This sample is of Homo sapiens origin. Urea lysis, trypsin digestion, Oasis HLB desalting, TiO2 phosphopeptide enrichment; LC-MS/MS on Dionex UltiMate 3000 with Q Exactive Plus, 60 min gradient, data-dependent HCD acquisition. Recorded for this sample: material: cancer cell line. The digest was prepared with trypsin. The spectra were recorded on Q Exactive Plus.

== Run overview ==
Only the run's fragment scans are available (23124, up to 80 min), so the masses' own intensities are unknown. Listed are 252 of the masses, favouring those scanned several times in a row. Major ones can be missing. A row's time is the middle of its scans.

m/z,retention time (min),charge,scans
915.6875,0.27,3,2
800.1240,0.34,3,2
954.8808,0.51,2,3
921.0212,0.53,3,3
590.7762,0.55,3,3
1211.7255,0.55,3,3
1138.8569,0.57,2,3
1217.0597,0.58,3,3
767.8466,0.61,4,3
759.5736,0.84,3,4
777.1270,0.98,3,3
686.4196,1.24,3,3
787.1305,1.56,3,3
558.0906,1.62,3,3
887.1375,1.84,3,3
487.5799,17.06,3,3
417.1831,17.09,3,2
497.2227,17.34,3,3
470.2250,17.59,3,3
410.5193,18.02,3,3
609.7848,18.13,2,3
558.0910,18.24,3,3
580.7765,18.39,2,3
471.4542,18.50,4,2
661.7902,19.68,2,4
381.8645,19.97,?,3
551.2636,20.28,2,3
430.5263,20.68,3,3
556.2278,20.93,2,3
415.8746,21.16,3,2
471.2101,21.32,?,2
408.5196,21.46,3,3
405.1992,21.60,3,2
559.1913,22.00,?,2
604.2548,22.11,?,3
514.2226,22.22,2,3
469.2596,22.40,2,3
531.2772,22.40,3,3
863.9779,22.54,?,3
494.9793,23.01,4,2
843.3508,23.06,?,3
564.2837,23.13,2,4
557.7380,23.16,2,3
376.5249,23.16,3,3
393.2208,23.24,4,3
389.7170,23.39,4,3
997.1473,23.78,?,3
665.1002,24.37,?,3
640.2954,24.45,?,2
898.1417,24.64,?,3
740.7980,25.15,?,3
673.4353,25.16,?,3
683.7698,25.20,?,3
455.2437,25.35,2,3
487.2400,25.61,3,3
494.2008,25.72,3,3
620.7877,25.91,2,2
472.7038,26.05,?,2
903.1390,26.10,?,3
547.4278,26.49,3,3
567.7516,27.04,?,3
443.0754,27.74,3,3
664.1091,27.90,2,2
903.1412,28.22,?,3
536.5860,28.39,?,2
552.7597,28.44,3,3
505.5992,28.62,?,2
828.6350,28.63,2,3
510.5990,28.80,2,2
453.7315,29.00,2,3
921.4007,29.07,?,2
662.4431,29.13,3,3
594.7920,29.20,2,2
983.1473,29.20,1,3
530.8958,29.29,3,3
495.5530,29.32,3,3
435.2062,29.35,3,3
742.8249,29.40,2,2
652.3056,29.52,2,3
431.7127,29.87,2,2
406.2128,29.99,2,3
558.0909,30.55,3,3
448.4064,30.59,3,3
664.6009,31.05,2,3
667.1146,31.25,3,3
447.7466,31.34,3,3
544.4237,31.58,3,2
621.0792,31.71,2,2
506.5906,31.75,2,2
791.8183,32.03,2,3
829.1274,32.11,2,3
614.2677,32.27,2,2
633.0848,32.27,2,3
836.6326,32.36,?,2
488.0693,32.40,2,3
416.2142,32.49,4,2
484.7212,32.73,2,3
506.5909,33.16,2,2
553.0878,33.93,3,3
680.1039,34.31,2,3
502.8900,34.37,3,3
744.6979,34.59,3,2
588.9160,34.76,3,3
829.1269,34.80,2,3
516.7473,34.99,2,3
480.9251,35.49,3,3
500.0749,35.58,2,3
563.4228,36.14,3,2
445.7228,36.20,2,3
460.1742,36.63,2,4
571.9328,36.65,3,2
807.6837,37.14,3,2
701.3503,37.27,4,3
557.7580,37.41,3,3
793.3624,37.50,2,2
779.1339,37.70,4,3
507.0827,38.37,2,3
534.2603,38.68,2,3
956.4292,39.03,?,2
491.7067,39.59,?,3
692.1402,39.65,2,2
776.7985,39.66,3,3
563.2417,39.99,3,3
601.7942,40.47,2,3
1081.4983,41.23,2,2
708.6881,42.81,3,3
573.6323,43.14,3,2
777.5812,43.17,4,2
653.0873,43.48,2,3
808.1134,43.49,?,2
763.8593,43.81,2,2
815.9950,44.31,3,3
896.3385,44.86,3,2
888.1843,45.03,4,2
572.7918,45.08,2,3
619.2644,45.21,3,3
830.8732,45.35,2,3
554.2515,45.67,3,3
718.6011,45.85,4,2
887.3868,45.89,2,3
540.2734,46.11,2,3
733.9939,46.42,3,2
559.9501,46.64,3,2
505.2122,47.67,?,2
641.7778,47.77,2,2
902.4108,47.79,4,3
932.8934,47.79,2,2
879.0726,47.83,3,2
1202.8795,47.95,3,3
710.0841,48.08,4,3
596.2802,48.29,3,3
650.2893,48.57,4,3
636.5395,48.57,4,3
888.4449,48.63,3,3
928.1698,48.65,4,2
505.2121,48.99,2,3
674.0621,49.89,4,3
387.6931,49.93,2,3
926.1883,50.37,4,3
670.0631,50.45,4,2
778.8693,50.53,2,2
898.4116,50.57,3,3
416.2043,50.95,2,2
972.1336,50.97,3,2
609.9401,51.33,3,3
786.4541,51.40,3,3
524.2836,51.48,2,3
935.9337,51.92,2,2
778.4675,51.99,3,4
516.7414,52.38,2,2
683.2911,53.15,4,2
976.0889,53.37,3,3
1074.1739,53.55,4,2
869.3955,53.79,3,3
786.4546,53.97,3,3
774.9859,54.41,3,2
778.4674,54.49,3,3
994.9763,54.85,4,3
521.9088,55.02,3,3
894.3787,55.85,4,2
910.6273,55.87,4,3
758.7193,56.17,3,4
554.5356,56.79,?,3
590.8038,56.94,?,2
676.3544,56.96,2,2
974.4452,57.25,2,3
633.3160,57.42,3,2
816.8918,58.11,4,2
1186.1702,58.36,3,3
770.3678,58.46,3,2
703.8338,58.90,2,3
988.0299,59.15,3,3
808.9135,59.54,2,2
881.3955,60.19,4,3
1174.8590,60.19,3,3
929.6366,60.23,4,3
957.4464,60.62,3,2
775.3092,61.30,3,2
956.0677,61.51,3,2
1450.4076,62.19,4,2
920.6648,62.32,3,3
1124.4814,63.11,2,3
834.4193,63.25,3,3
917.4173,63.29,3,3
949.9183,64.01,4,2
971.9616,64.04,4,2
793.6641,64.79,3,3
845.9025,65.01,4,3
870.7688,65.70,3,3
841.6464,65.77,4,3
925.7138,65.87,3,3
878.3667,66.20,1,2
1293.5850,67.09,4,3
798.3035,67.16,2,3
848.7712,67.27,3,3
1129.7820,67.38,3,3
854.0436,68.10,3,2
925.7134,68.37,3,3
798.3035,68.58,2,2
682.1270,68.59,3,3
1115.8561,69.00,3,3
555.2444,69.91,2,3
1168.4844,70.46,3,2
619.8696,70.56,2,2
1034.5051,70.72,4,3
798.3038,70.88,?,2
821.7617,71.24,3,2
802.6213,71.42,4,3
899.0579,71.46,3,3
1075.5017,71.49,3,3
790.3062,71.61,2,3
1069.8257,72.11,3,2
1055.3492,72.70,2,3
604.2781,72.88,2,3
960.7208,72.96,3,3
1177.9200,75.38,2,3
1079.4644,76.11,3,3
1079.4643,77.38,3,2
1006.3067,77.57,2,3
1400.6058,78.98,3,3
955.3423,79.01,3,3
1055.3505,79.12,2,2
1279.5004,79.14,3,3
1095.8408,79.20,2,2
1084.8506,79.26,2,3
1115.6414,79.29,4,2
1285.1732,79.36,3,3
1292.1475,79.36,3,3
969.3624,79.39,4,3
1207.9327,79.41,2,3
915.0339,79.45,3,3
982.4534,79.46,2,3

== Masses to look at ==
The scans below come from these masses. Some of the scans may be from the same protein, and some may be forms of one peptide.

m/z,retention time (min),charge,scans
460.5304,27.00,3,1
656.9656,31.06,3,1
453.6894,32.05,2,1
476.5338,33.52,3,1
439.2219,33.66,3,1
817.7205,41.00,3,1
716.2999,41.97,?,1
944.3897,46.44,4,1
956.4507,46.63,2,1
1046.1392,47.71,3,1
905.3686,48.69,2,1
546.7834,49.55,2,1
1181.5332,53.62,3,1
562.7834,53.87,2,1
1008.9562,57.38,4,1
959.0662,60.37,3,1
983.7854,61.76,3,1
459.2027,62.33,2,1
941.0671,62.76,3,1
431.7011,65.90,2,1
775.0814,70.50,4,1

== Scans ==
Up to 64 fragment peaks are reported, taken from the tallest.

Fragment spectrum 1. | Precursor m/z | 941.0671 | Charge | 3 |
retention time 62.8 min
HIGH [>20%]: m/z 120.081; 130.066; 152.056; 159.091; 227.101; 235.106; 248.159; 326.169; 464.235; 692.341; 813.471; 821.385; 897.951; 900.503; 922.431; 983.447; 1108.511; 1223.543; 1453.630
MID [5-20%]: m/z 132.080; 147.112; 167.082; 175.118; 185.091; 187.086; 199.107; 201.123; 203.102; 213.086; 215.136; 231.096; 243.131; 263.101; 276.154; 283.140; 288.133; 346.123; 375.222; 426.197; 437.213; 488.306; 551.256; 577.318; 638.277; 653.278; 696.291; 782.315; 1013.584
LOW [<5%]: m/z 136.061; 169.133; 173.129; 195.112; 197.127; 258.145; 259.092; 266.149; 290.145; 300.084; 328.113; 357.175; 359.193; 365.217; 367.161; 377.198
Marked peaks: y1 +K (147.11), y2 +T (248.16), y3 +E (377.20), y4 +S (464.24), y5 +L (577.32), y6 +D (692.34), y7 +E (821.39), y8 +T (922.43), y9 +W (1108.51), y10 +D (1223.54), y12 +TE (1453.63), y3-H2O (359.19), b9-H3PO4 (983.45), int TED-H2O (328.11), int TED (346.12), immonium W (159.09)
Best candidate: GAWKNS(ph)VEEWTTEDWTEDLSETK
Chance of being right: 0.95
Not ruled out: none
Source protein: Ubiquitin-associated protein 2 (UBAP2, Q5T6F2)

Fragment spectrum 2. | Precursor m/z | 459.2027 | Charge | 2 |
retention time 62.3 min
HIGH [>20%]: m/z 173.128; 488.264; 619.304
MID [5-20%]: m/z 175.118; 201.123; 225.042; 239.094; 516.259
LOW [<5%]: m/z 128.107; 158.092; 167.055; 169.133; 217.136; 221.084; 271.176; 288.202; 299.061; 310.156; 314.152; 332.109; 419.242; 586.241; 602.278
Marked peaks: y1 +R (175.12), y2 +I (288.20), y3 +M (419.24), y4 +S(ph) (586.24), b2 +SL (201.12), y1-NH3 (158.09), y2-NH3 (271.18), y4-H3PO4 (488.26), y5-H3PO4 (619.30), y5-H3PO4²⁺ (310.16), b3-H2O (314.15), a2 (173.13)
Best candidate: SLMS(ph)MIR
Chance of being right: 0.99
Not ruled out: none
Source protein: Shootin-1 (SHTN1, A0MZ66)

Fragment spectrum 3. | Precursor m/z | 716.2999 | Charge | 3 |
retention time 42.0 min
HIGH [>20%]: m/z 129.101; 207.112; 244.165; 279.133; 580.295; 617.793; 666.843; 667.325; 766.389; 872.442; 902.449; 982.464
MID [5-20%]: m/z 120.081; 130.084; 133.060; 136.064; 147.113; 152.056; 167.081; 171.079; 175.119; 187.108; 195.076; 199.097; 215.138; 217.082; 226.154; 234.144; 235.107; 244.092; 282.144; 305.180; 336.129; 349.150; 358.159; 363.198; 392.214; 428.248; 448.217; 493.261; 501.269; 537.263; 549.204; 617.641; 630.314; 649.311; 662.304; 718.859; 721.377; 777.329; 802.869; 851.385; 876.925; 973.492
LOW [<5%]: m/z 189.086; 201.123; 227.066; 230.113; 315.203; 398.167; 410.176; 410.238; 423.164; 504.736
Marked peaks: y1 +K (147.11), y2 +S (234.14), y3 +A (305.18), y4 +S (392.21), y5 +T (493.26), y6 +S (580.30), y7 +S (667.33), y8 +V (766.39), y9²⁺ +E (448.22), y10 +S (982.46), b2 +SF (235.11), b3 +N (349.15), y1-H2O (129.10), y1-NH3 (130.08), y7-H2O (649.31), a2 (207.11), immonium F (120.08)
Best candidate: SFNYS(ph)PNSSTSEVSSTSASK
Chance of being right: 0.70
Not ruled out: SFNYSPNS(ph)STSEVSSTSASK (0.10); SFNYSPNSS(ph)TSEVSSTSASK (0.10)
These differ only in where the modification sits.
Source protein: Regulation of nuclear pre-mRNA domain-containing protein 2 (RPRD2, Q5VT52)

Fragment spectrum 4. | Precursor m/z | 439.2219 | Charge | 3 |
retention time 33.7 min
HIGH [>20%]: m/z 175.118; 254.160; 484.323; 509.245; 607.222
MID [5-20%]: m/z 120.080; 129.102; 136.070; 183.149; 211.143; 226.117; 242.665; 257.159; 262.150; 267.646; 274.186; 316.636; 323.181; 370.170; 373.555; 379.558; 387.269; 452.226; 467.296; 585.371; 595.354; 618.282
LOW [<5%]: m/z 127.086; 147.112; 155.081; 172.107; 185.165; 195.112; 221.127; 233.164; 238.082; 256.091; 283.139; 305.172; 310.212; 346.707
Marked peaks: y1 +R (175.12), y2 +V (274.19), y3 +L (387.27), y4 +P (484.32), y4²⁺ (242.67), b2 +RP (254.16), b5 +S(ph)EG (607.22), y2-NH3 (257.16), y4-NH3 (467.30), y5-NH3 (595.35), y6-NH3²⁺ (346.71), b3-H3PO4 (323.18), b4-H3PO4 (452.23), b5-H3PO4 (509.25), int GP-CO (127.09), int GP (155.08), int PL-CO (183.15), int PL (211.14), int PQ (226.12), int GPQ (283.14), int PLV (310.21)
Best candidate: RPS(ph)EGPQPLVR
Chance of being right: 0.99
Not ruled out: none
Source protein: Calmodulin-regulated spectrin-associated protein 1 (CAMSAP1, Q5T5Y3)

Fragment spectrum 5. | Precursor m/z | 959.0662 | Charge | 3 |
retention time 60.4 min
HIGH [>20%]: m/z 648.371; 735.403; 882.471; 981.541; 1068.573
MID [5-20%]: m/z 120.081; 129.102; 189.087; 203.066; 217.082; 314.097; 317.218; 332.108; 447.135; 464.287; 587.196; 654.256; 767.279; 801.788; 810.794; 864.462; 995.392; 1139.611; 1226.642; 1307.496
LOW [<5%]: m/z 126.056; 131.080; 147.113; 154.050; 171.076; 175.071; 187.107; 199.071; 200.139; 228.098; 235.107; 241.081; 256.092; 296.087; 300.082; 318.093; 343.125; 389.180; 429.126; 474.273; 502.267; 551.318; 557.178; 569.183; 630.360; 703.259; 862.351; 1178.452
Marked peaks: y1 +K (147.11), y3 +GL (317.22), y4 +F (464.29), y5 +S (551.32), y6 +P (648.37), y7 +S (735.40), y8 +F (882.47), y9 +V (981.54), y10 +S (1068.57), y11 +A (1139.61), y12 +S (1226.64), b2 +SE (217.08), b3 +D (332.11), b4 +D (447.14), b9 (995.39), y1-H2O (129.10), y6-H2O (630.36), y8-H2O (864.46), b2-H2O (199.07), b3-H2O (314.10), b4-H2O (429.13), b6-H2O (587.20), b8-H2O (862.35), b11-H3PO4 (1178.45), b12-H3PO4 (1307.50), b12-H3PO4²⁺ (654.26), a2 (189.09), int DS-CO (175.07), int SV (187.11), int AK (200.14), int DS (203.07), int FS (235.11), int DDS-H2O (300.08), int DDS (318.09), int PSFG (389.18), int PSFGL (502.27), immonium F (120.08)
Best candidate: SEDDSAKFDS(ph)NEEDSASVFSPSFGLK
Chance of being right: 0.90
Not ruled out: SEDDS(ph)AKFDSNEEDSASVFSPSFGLK (0.05)
These differ only in where the modification sits.
Source protein: DNA topoisomerase 2-beta (TOP2B, Q02880)

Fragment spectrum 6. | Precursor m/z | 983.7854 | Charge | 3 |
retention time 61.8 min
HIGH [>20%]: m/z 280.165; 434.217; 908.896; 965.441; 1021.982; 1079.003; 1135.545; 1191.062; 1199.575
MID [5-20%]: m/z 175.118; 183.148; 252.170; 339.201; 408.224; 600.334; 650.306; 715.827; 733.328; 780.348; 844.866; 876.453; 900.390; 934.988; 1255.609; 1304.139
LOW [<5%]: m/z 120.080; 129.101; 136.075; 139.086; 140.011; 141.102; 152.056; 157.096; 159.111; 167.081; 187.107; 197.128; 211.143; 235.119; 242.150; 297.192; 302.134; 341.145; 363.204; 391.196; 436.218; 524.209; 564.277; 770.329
Marked peaks: y1 +R (175.12), y3 +QM (434.22), y6 +SPD (733.33), y11²⁺ (650.31), y12²⁺ +M (715.83), y13²⁺ +E (780.35), y14²⁺ +E (844.87), y15²⁺ +Q (908.90), y16²⁺ +L (965.44), y17²⁺ +L (1021.98), y18²⁺ +N (1079.00), y19²⁺ +L (1135.55), y20²⁺ +Q (1199.58), y15-NH3²⁺ (900.39), y20-NH3²⁺ (1191.06), b4-H3PO4 (341.15), int PL-CO (183.15), int PL (211.14), int LQ (242.15), int PLQ (339.20)
Best candidate: SSS(ph)PLQLNLLQEEMPRPSESPDQMR
Chance of being right: 0.60
Not ruled out: SS(ph)SPLQLNLLQEEMPRPSESPDQMR (0.20); S(ph)SSPLQLNLLQEEMPRPSESPDQMR (0.15)
These differ only in where the modification sits.
Source protein: Period circadian protein homolog 3 (PER3, P56645)

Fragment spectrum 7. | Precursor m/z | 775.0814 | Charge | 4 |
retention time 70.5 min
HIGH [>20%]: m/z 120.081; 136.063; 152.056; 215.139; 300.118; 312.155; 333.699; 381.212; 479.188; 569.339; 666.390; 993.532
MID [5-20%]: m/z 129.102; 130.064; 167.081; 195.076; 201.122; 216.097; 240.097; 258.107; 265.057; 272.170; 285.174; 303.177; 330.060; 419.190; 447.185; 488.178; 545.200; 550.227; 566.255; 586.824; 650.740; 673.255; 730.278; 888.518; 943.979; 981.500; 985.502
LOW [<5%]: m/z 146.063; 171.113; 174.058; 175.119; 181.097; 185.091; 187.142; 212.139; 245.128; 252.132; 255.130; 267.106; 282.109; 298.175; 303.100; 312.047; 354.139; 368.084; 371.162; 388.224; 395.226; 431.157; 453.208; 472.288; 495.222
Marked peaks: y1 +R (175.12), y2 +P (272.17), y4 +SL (472.29), y5 +P (569.34), y5²⁺ (285.17), y6 +P (666.39), y6²⁺ (333.70), y9 +PTE (993.53), b2-H2O (212.14), b11-H3PO4²⁺ (650.74), int PSD-H2O (282.11), int PSL (298.18), int PSD (300.12), int PPSL (395.23), int FPSD (447.19), immonium F (120.08)
Best candidate: KTS(ph)FDQDS(ph)DVDIFPSDFPTEPPSLPR
Chance of being right: 0.35
Not ruled out: KT(ph)SFDQDS(ph)DVDIFPSDFPTEPPSLPR (0.25); KT(ph)S(ph)FDQDSDVDIFPSDFPTEPPSLPR (0.25)
These differ only in where the modification sits.
Source protein: DNA topoisomerase 2-beta (TOP2B, Q02880)

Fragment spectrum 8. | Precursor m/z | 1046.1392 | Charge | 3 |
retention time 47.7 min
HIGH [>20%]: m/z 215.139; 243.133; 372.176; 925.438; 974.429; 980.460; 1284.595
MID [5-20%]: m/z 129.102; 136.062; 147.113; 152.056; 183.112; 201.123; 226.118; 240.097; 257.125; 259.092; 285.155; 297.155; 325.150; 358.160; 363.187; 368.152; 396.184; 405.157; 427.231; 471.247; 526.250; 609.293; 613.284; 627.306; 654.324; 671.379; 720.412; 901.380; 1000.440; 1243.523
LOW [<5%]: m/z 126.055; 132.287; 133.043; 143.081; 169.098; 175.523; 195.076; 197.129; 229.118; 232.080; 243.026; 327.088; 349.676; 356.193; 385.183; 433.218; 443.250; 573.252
Marked peaks: y1 +K (147.11), y3 +SE (363.19), y4 +Y (526.25), y5 +S (613.28), y8 +VC(cam)Q (1000.44), y10 +QD (1243.52), y16²⁺ (974.43), b2 +IE (243.13), b3 +E (372.18), b4 +V (471.25), y1-H2O (129.10), y16-H3PO4²⁺ (925.44), y23-H3PO4²⁺ (1284.60), a2 (215.14), a4 (443.25), int SL-H2O (183.11), int SL (201.12), int QP (226.12), int EV (229.12), int EE (259.09), int PQA (297.16), int EEV (358.16), immonium C(cam) (133.04)
Best candidate: IEEVSDTSSLQPQAS(ph)LKQDVC(cam)QSYSEK
Chance of being right: 0.90
Not ruled out: none
Source protein: RNA polymerase II-associated protein 3 (RPAP3, Q9H6T3)

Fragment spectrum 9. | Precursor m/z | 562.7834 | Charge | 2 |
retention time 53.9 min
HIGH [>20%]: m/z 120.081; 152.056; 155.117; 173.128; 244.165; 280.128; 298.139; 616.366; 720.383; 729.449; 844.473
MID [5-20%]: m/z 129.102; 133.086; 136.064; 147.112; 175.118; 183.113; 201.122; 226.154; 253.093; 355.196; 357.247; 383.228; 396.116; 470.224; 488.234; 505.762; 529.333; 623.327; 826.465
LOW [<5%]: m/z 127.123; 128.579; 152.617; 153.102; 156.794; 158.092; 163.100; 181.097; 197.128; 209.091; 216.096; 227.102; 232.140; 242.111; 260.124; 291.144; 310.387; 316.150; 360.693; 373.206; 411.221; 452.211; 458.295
Marked peaks: y1 +K (147.11), y2 +P (244.17), y3 +I (357.25), y4 +T (458.30), y5 +A (529.33), y6 +S (616.37), y7 +I (729.45), y8 +D (844.47), b3 +S(ph)ID (396.12), y1-H2O (129.10), y2-H2O (226.15), y8-H2O (826.47), b2-H3PO4 (183.11), b3-H3PO4 (298.14), b4-H3PO4 (411.22), a2 (253.09), int IS-CO (173.13), int IS (201.12), int SAT-H2O (242.11), int SAT (260.12), int DIS (316.15), int ISAT (373.21), int ATIP (383.23)
Best candidate: S(ph)IDISATIPK
Chance of being right: 0.99
Not ruled out: none
Source protein: Condensin complex subunit 2 (NCAPH, Q15003)

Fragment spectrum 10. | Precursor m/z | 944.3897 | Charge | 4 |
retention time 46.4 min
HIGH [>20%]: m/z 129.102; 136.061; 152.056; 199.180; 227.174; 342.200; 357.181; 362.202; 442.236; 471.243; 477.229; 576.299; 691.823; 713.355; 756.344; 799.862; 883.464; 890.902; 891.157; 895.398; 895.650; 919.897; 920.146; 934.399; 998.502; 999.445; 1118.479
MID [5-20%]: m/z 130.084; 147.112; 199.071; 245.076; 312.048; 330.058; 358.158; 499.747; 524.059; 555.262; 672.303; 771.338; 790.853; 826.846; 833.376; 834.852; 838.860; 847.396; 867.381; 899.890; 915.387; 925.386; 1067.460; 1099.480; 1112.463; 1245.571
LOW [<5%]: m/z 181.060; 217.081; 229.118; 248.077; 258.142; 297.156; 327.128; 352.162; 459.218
Marked peaks: y1 +K (147.11), y3 +SQ (362.20), y4 +D (477.23), y5 +V (576.30), y6 +H (713.36), y6²⁺ (357.18), y8 +GI (883.46), y8²⁺ (442.24), y9²⁺ +D (499.75), y12²⁺ +SEE (672.30), b2 +IL (227.17), b3 +D (342.20), b4 +E (471.24), b11 (1245.57), b12²⁺ +H (691.82), b13²⁺ +E (756.34), b14²⁺ +S (799.86), y1-H2O (129.10), y1-NH3 (130.08), y2-NH3 (258.14), y4-H2O (459.22), y10-H2O²⁺ (555.26), y14-H3PO4²⁺ (771.34), y16-H3PO4²⁺ (899.89), b14-H2O²⁺ (790.85), b15-H2O²⁺ (847.40), b16-H3PO4²⁺ (890.90), a2 (199.18), precursor-H3PO4⁴⁺ (919.90), int ES-H2O (199.07), int ES (217.08), int LD (229.12), int DE (245.08), int HVD (352.16), int LDE (358.16), precursor-H3PO4⁴⁺ iso1 (920.15)
Best candidate: ILDELDKDDSTHESLS(ph)QES(ph)ESEEDGIHVDSQK
Chance of being right: 0.50
Not ruled out: ILDELDKDDSTHES(ph)LSQES(ph)ESEEDGIHVDSQK (0.40)
These differ only in where the modification sits.
Source protein: RNA polymerase II-associated protein 3 (RPAP3, Q9H6T3)

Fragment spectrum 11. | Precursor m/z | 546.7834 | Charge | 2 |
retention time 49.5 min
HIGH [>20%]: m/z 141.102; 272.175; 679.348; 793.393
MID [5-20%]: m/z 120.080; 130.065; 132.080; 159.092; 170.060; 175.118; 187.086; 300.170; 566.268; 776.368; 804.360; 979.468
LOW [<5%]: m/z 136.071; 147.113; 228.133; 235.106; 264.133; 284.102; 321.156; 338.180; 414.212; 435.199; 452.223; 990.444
Marked peaks: y1 +R (175.12), y2 +Y (338.18), y3 +N (452.22), y4 +N (566.27), y5 +L (679.35), y6 +N (793.39), y7 +W (979.47), b2 +LW (300.17), b3 +N (414.21), y2-NH3 (321.16), y3-NH3 (435.20), y6-NH3 (776.37), a2 (272.18), int NL (228.13), immonium W (159.09)
Best candidate: LWNLNNYR
Chance of being right: 0.99
Not ruled out: none
Source protein: Pre-mRNA-processing-splicing factor 8 (PRPF8, Q6P2Q9)

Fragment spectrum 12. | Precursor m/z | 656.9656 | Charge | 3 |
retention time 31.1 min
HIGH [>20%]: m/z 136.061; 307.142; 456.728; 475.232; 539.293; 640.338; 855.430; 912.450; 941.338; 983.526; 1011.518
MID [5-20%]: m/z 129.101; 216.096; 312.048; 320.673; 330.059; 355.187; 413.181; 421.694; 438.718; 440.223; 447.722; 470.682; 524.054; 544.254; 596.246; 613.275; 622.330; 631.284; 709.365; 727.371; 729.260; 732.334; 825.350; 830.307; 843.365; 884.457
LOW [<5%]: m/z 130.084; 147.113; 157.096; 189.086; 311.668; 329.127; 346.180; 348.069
Marked peaks: y1 +K (147.11), y2 +C(cam) (307.14), y4 +PA (475.23), y6 +SS(ph) (729.26), y7 +T (830.31), b4 (440.22), b5 +V (539.29), b6 +T (640.34), b6²⁺ (320.67), b7 +S (727.37), b8 +Q (855.43), b9 +G (912.45), b9²⁺ (456.73), b10 +V (1011.52), y1-H2O (129.10), y1-NH3 (130.08), y5-H3PO4 (544.25), y6-H3PO4 (631.28), y7-H3PO4 (732.33), y8-NH3 (941.34), y8-H2O²⁺ (470.68), b6-H2O (622.33), b6-H2O²⁺ (311.67), b7-H2O (709.37), b7-H2O²⁺ (355.19), b9-H2O²⁺ (447.72), a9 (884.46), a10 (983.53), int GV (157.10), int TS (189.09), int SQ (216.10), int PAC(cam) (329.13)
Best candidate: RGPEVTSQGVQTSS(ph)PAC(cam)K
Chance of being right: 0.95
Not ruled out: RGPEVTSQGVQTS(ph)SPAC(cam)K (0.05)
These differ only in where the modification sits.
Source protein: Ataxin-2 (ATXN2, Q99700)

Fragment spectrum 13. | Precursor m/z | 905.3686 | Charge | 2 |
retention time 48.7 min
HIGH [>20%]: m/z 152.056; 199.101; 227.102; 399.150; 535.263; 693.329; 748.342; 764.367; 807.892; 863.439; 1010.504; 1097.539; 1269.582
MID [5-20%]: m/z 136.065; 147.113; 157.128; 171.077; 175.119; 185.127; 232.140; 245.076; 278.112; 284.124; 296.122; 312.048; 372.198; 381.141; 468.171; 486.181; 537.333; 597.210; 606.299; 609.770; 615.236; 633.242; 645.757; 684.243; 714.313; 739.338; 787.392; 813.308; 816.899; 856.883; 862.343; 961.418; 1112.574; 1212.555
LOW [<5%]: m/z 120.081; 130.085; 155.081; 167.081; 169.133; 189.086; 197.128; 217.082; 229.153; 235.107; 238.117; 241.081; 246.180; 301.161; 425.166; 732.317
Marked peaks: y1 +R (175.12), y2 +G (232.14), y5 +YAS(ph) (633.24), y8 +ASA (862.34), y9 +V (961.42), b2 +ES (217.08), y3-H3PO4 (301.16), y4-H3PO4 (372.20), y5-H3PO4 (535.26), y6-H3PO4 (606.30), y7-H3PO4 (693.33), y8-H3PO4 (764.37), y9-H3PO4 (863.44), y10-H3PO4 (1010.50), y11-H3PO4 (1097.54), y12-H3PO4 (1212.56), y13-H3PO4 (1269.58), y15-H3PO4²⁺ (748.34), b3-H2O (296.12), b4-H2O (425.17), b6-H2O (597.21), b7-H2O (684.24), a2 (189.09), int PE (227.10), int SF (235.11), int PEG (284.12), int PEGD (399.15), int PEGDS (486.18), immonium F (120.08)
Best candidate: ESPEGDSFVASAYAS(ph)GR
Chance of being right: 0.99
Not ruled out: none
Source protein: Protein naked cuticle homolog 2 (NKD2, Q969F2)

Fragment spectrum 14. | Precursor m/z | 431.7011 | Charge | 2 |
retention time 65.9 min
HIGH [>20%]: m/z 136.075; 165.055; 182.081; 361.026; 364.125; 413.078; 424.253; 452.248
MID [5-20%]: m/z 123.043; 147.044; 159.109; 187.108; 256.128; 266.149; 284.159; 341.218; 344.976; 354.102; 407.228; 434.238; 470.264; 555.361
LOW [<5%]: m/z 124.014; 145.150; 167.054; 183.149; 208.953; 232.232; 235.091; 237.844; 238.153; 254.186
Marked peaks: y1 +Y (182.08), b2 +SV (187.11), b3 +S(ph) (354.10), b3-H3PO4 (256.13), b5-H3PO4 (470.26), immonium Y (136.08)
Best candidate: SVS(ph)LTIY
Chance of being right: 0.75
Not ruled out: SVSLT(ph)IY (0.10); S(ph)VSLTIY (0.05)
These differ only in where the modification sits.
Source protein: Wee1-like protein kinase (WEE1, P30291)

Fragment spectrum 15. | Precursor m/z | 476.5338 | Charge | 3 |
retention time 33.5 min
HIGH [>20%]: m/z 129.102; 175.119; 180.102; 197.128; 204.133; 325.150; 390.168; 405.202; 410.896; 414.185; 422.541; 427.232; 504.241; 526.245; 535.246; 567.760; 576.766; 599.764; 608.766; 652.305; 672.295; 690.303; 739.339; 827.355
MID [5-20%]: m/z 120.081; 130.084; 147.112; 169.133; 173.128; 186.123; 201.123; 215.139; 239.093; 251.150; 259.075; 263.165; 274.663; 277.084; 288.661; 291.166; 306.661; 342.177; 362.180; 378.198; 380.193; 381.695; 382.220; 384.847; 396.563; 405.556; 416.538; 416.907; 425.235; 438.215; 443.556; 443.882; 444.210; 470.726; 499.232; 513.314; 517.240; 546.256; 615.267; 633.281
Marked peaks: y1 +K (147.11), y2 +G (204.13), y3 +S (291.17), y4 +S (378.20), b3 +LM(ox)E (390.17), y1-H2O (129.10), y1-NH3 (130.08), y2-H2O (186.12), y6-H3PO4 (504.24), y7-H3PO4 (633.28), y8-H3PO4 (690.30), y9-H3PO4 (827.36), y9-H3PO4²⁺ (414.19), y10-H3PO4²⁺ (470.73), y11-H3PO4²⁺ (535.25), y12-H3PO4²⁺ (608.77), b2-CH4SO (197.13), int ELH-H2O (362.18), int ELH (380.19)
Best candidate: LM(ox)ELHGEGS(ph)SSGK
Chance of being right: 0.95
Not ruled out: none
Source protein: Small ribosomal subunit protein eS1 (RPS3A, P61247)

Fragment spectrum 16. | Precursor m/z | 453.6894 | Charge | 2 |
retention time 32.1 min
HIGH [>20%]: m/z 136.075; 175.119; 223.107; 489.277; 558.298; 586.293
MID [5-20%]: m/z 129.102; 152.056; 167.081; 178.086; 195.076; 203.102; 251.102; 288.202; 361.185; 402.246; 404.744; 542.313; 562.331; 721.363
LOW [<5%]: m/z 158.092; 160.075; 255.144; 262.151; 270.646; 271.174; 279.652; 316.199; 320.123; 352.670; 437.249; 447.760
Marked peaks: y1 +R (175.12), y2 +L (288.20), y3 +N (402.25), y4 +S (489.28), b2 +SY (251.10), y1-NH3 (158.09), y2-NH3 (271.17), y5-H3PO4 (558.30), y5-H3PO4²⁺ (279.65), y6-H3PO4 (721.36), y6-H3PO4²⁺ (361.19), b3-H3PO4 (320.12), a2 (223.11), immonium Y (136.08)
Best candidate: SYS(ph)SNLR
Chance of being right: 0.99
Not ruled out: none
Source protein: Protein mono-ADP-ribosyltransferase PARP8 (PARP8, Q8N3A8)

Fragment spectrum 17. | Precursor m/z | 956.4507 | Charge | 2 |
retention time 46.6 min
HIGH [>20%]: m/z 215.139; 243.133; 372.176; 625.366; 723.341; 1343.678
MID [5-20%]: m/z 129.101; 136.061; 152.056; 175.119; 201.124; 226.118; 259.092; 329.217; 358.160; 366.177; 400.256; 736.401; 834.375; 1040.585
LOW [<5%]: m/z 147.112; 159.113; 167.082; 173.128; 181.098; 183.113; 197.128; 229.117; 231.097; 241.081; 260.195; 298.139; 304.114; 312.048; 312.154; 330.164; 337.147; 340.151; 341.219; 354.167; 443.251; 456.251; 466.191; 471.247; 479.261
Against scan 8, this peptide measures about 1224.51 Da lighter. The peaks in common include that scan's b2, b3, b4 and y1.
Marked peaks: y1 +K (147.11), y2 +L (260.20), y6 (723.34), b2 +IE (243.13), b3 +E (372.18), b4 +V (471.25), y1-H2O (129.10), y3-H3PO4 (329.22), y4-H3PO4 (400.26), y6-H3PO4 (625.37), y7-NH3 (834.38), y13-H3PO4 (1343.68), b3-H2O (354.17), a2 (215.14), a4 (443.25), int SL-CO (173.13), int SL-H2O (183.11), int SL (201.12), int QP (226.12), int EV (229.12), int EE-CO (231.10), int EE-H2O (241.08), int EE (259.09), int SDT (304.11), int EEV-H2O (340.15), int EEV (358.16)
Best candidate: IEEVSDTSSLQPQAS(ph)LK
Chance of being right: 0.99
Not ruled out: none
Source protein: RNA polymerase II-associated protein 3 (RPAP3, Q9H6T3)

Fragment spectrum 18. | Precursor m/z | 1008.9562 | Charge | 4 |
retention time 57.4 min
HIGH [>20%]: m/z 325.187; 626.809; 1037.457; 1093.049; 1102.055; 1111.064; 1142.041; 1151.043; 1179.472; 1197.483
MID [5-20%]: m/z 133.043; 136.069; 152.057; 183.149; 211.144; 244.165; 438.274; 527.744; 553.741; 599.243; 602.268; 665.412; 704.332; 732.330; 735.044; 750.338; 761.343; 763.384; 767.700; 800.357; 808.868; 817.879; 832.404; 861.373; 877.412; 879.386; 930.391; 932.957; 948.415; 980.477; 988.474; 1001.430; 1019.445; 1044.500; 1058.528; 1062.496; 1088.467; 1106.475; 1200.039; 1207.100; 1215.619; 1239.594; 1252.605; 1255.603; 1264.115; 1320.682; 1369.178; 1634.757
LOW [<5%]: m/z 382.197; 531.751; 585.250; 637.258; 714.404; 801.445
Marked peaks: y2 +PK (244.17), y6 (763.38), y6²⁺ (382.20), y7 +S(ph) (930.39), y20²⁺ (1200.04), y20³⁺ (800.36), b6 (637.26), b7 +L (750.34), b8 +E (879.39), b10 +SA (1037.46), b11 +C(cam) (1197.48), b11²⁺ (599.24), b14²⁺ +PLN (761.34), b15 +L (1634.76), b15²⁺ (817.88), b23²⁺ (1255.60), y6-H3PO4 (665.41), y7-H3PO4 (832.40), y10-H3PO4 (1239.59), y20-H3PO4²⁺ (1151.04), b7-H2O (732.33), b8-H2O (861.37), b9-H2O (948.42), b10-H2O (1019.45), b11-H2O (1179.47), b15-H2O²⁺ (808.87), int PL-CO (183.15), int PL (211.14), int PLN (325.19), int PLNL (438.27), immonium C(cam) (133.04)
Best candidate: EGPTDHLESAC(cam)PLNLPLQNNHTAADMYLS(ph)PVRS(ph)PK
Chance of being right: 0.90
Not ruled out: none
Source protein: Retinoblastoma-associated protein (RB1, P06400)

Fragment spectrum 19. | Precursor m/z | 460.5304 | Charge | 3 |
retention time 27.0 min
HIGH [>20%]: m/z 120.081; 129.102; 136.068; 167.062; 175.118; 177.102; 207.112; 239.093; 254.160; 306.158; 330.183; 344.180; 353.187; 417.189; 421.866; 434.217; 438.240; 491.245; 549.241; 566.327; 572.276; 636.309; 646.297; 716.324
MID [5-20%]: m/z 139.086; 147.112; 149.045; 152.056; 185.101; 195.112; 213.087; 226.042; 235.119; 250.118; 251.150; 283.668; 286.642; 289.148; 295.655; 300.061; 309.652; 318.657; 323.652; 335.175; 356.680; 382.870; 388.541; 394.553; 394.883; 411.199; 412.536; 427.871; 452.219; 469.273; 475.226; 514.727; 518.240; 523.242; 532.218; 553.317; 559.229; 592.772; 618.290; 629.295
Marked peaks: y1 +R (175.12), y2 +M (306.16), y3 +Q (434.22), y4 +D (549.24), y5 +P (646.30), y5²⁺ (323.65), b2 +PR (254.16), b4 +PS (438.24), y3-NH3 (417.19), y4-NH3 (532.22), y9-H3PO4²⁺ (514.73), y10-H3PO4²⁺ (592.77), b6-H3PO4 (636.31), b6-H3PO4²⁺ (318.66), precursor-H3PO4³⁺ (427.87)
Best candidate: PRPSES(ph)PDQMR
Chance of being right: 0.75
Not ruled out: PRPS(ph)ESPDQMR (0.25)
These differ only in where the modification sits.
Source protein: Period circadian protein homolog 3 (PER3, P56645)

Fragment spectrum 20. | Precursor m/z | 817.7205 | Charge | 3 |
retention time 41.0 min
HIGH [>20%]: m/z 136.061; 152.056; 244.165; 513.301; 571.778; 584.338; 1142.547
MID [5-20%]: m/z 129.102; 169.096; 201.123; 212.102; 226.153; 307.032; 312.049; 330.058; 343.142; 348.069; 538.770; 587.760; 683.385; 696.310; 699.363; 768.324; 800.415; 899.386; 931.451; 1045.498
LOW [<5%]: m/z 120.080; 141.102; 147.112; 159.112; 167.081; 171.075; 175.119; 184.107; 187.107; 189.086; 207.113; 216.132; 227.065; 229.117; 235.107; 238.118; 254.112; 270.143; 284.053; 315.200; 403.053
Marked peaks: y1 +K (147.11), y2 +P (244.17), y5 +PTA (513.30), y6 +A (584.34), y7 +D (699.36), y8 +T (800.42), y9 +M (931.45), y10 +N (1045.50), y11 +P (1142.55), y11²⁺ (571.78), b2 +VS (187.11), b3 +K (315.20), y1-H2O (129.10), y2-H2O (226.15), b2-H2O (169.10), a2 (159.11), int ST-H2O (171.08), int PN-CO (184.11), int ST (189.09), int TV (201.12), int PN (212.10), int SK (216.13), int APT (270.14), int PNM (343.14)
Best candidate: VSKS(ph)PSPASTSTVPNMTDAPTAPK
Chance of being right: 0.30
Not ruled out: VSKSPS(ph)PASTSTVPNMTDAPTAPK (0.25); VSKSPSPASTS(ph)TVPNMTDAPTAPK (0.10); VSKSPSPASTST(ph)VPNMTDAPTAPK (0.05)
These differ only in where the modification sits.
Source protein: Little elongation complex subunit 2 (ICE2, Q659A1), if the peptide is right

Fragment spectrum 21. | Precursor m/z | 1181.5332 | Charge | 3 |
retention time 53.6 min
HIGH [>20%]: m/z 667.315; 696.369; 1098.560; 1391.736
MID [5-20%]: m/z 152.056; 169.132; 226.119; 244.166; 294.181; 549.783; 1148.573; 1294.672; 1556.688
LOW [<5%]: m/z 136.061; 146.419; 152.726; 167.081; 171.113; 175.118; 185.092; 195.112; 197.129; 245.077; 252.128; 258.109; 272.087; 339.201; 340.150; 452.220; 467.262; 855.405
Marked peaks: y2 +PK (244.17), y9 (1098.56), y9²⁺ (549.78), y11 +PV (1294.67), y12 +P (1391.74), y12²⁺ (696.37), b3-H3PO4 (272.09), int PS-H2O (167.08), int PV-CO (169.13), int VA (171.11), int PS (185.09), int PP (195.11), int PV (197.13), int PQ (226.12), int QE (258.11), int PPV (294.18), int PQL (339.20), int PQLQ (467.26)
Best candidate: DSS(ph)TSYTETKDPSSGQEVATPPVPQLQVC(cam)EPK
Chance of being right: 0.10
Not ruled out: DSSTS(ph)YTETKDPSSGQEVATPPVPQLQVC(cam)EPK (0.10); DSSTSYTETKDPS(ph)SGQEVATPPVPQLQVC(cam)EPK (0.05); DSSTSYTETKDPSS(ph)GQEVATPPVPQLQVC(cam)EPK (0.05)
These differ only in where the modification sits.
Source protein: Apoptotic chromatin condensation inducer in the nucleus (ACIN1, Q9UKV3), if the peptide is right

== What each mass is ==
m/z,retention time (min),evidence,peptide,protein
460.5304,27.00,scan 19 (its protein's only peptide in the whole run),PRPSES(ph)PDQMR (site uncertain),PER3 (rests on one peptide)
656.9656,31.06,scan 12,RGPEVTSQGVQTSS(ph)PAC(cam)K (site uncertain),ATXN2
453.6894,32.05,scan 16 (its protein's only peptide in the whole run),SYS(ph)SNLR,PARP8 (rests on one peptide)
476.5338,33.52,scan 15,LM(ox)ELHGEGS(ph)SSGK,RPS3A
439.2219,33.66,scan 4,RPS(ph)EGPQPLVR,CAMSAP1
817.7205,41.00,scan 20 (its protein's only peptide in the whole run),VSKS(ph)PSPASTSTVPNMTDAPTAPK (only a guess),"ICE2, if the peptide is right (rests on one peptide)"
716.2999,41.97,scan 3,SFNYS(ph)PNSSTSEVSSTSASK (site uncertain),RPRD2
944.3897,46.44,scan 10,ILDELDKDDSTHESLS(ph)QES(ph)ESEEDGIHVDSQK (site uncertain),RPAP3
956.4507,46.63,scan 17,IEEVSDTSSLQPQAS(ph)LK,RPAP3
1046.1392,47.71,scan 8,IEEVSDTSSLQPQAS(ph)LKQDVC(cam)QSYSEK,RPAP3
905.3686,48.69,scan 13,ESPEGDSFVASAYAS(ph)GR,NKD2
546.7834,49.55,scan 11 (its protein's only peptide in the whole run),LWNLNNYR,PRPF8 (rests on one peptide)
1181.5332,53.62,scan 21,DSS(ph)TSYTETKDPSSGQEVATPPVPQLQVC(cam)EPK (only a guess),"ACIN1, if the peptide is right"
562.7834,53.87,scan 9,S(ph)IDISATIPK,NCAPH
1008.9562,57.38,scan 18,EGPTDHLESAC(cam)PLNLPLQNNHTAADMYLS(ph)PVRS(ph)PK,RB1
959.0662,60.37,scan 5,SEDDSAKFDS(ph)NEEDSASVFSPSFGLK (site uncertain),TOP2B
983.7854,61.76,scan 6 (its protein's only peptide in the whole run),SSS(ph)PLQLNLLQEEMPRPSESPDQMR (site uncertain),PER3 (rests on one peptide)
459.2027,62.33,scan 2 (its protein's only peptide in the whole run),SLMS(ph)MIR,SHTN1 (rests on one peptide)
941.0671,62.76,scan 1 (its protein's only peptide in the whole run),GAWKNS(ph)VEEWTTEDWTEDLSETK,UBAP2 (rests on one peptide)
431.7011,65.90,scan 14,SVS(ph)LTIY (site uncertain),WEE1
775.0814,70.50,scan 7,KTS(ph)FDQDS(ph)DVDIFPSDFPTEPPSLPR (site uncertain),TOP2B

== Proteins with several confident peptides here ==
- Scans 5 and 7: 2 peptides of DNA topoisomerase 2-beta (TOP2B, Q02880). These scans cover residues 1457-1482 and 1574-1599 of its 1626 residues.
- Scans 6 and 19: 2 peptides of Period circadian protein homolog 3 (PER3, P56645). These scans cover residues 921-945 of its 1201 residues.
- Scans 8, 10 and 17: 3 peptides of RNA polymerase II-associated protein 3 (RPAP3, Q9H6T3). These scans cover residues 101-132 and 499-525 of its 665 residues.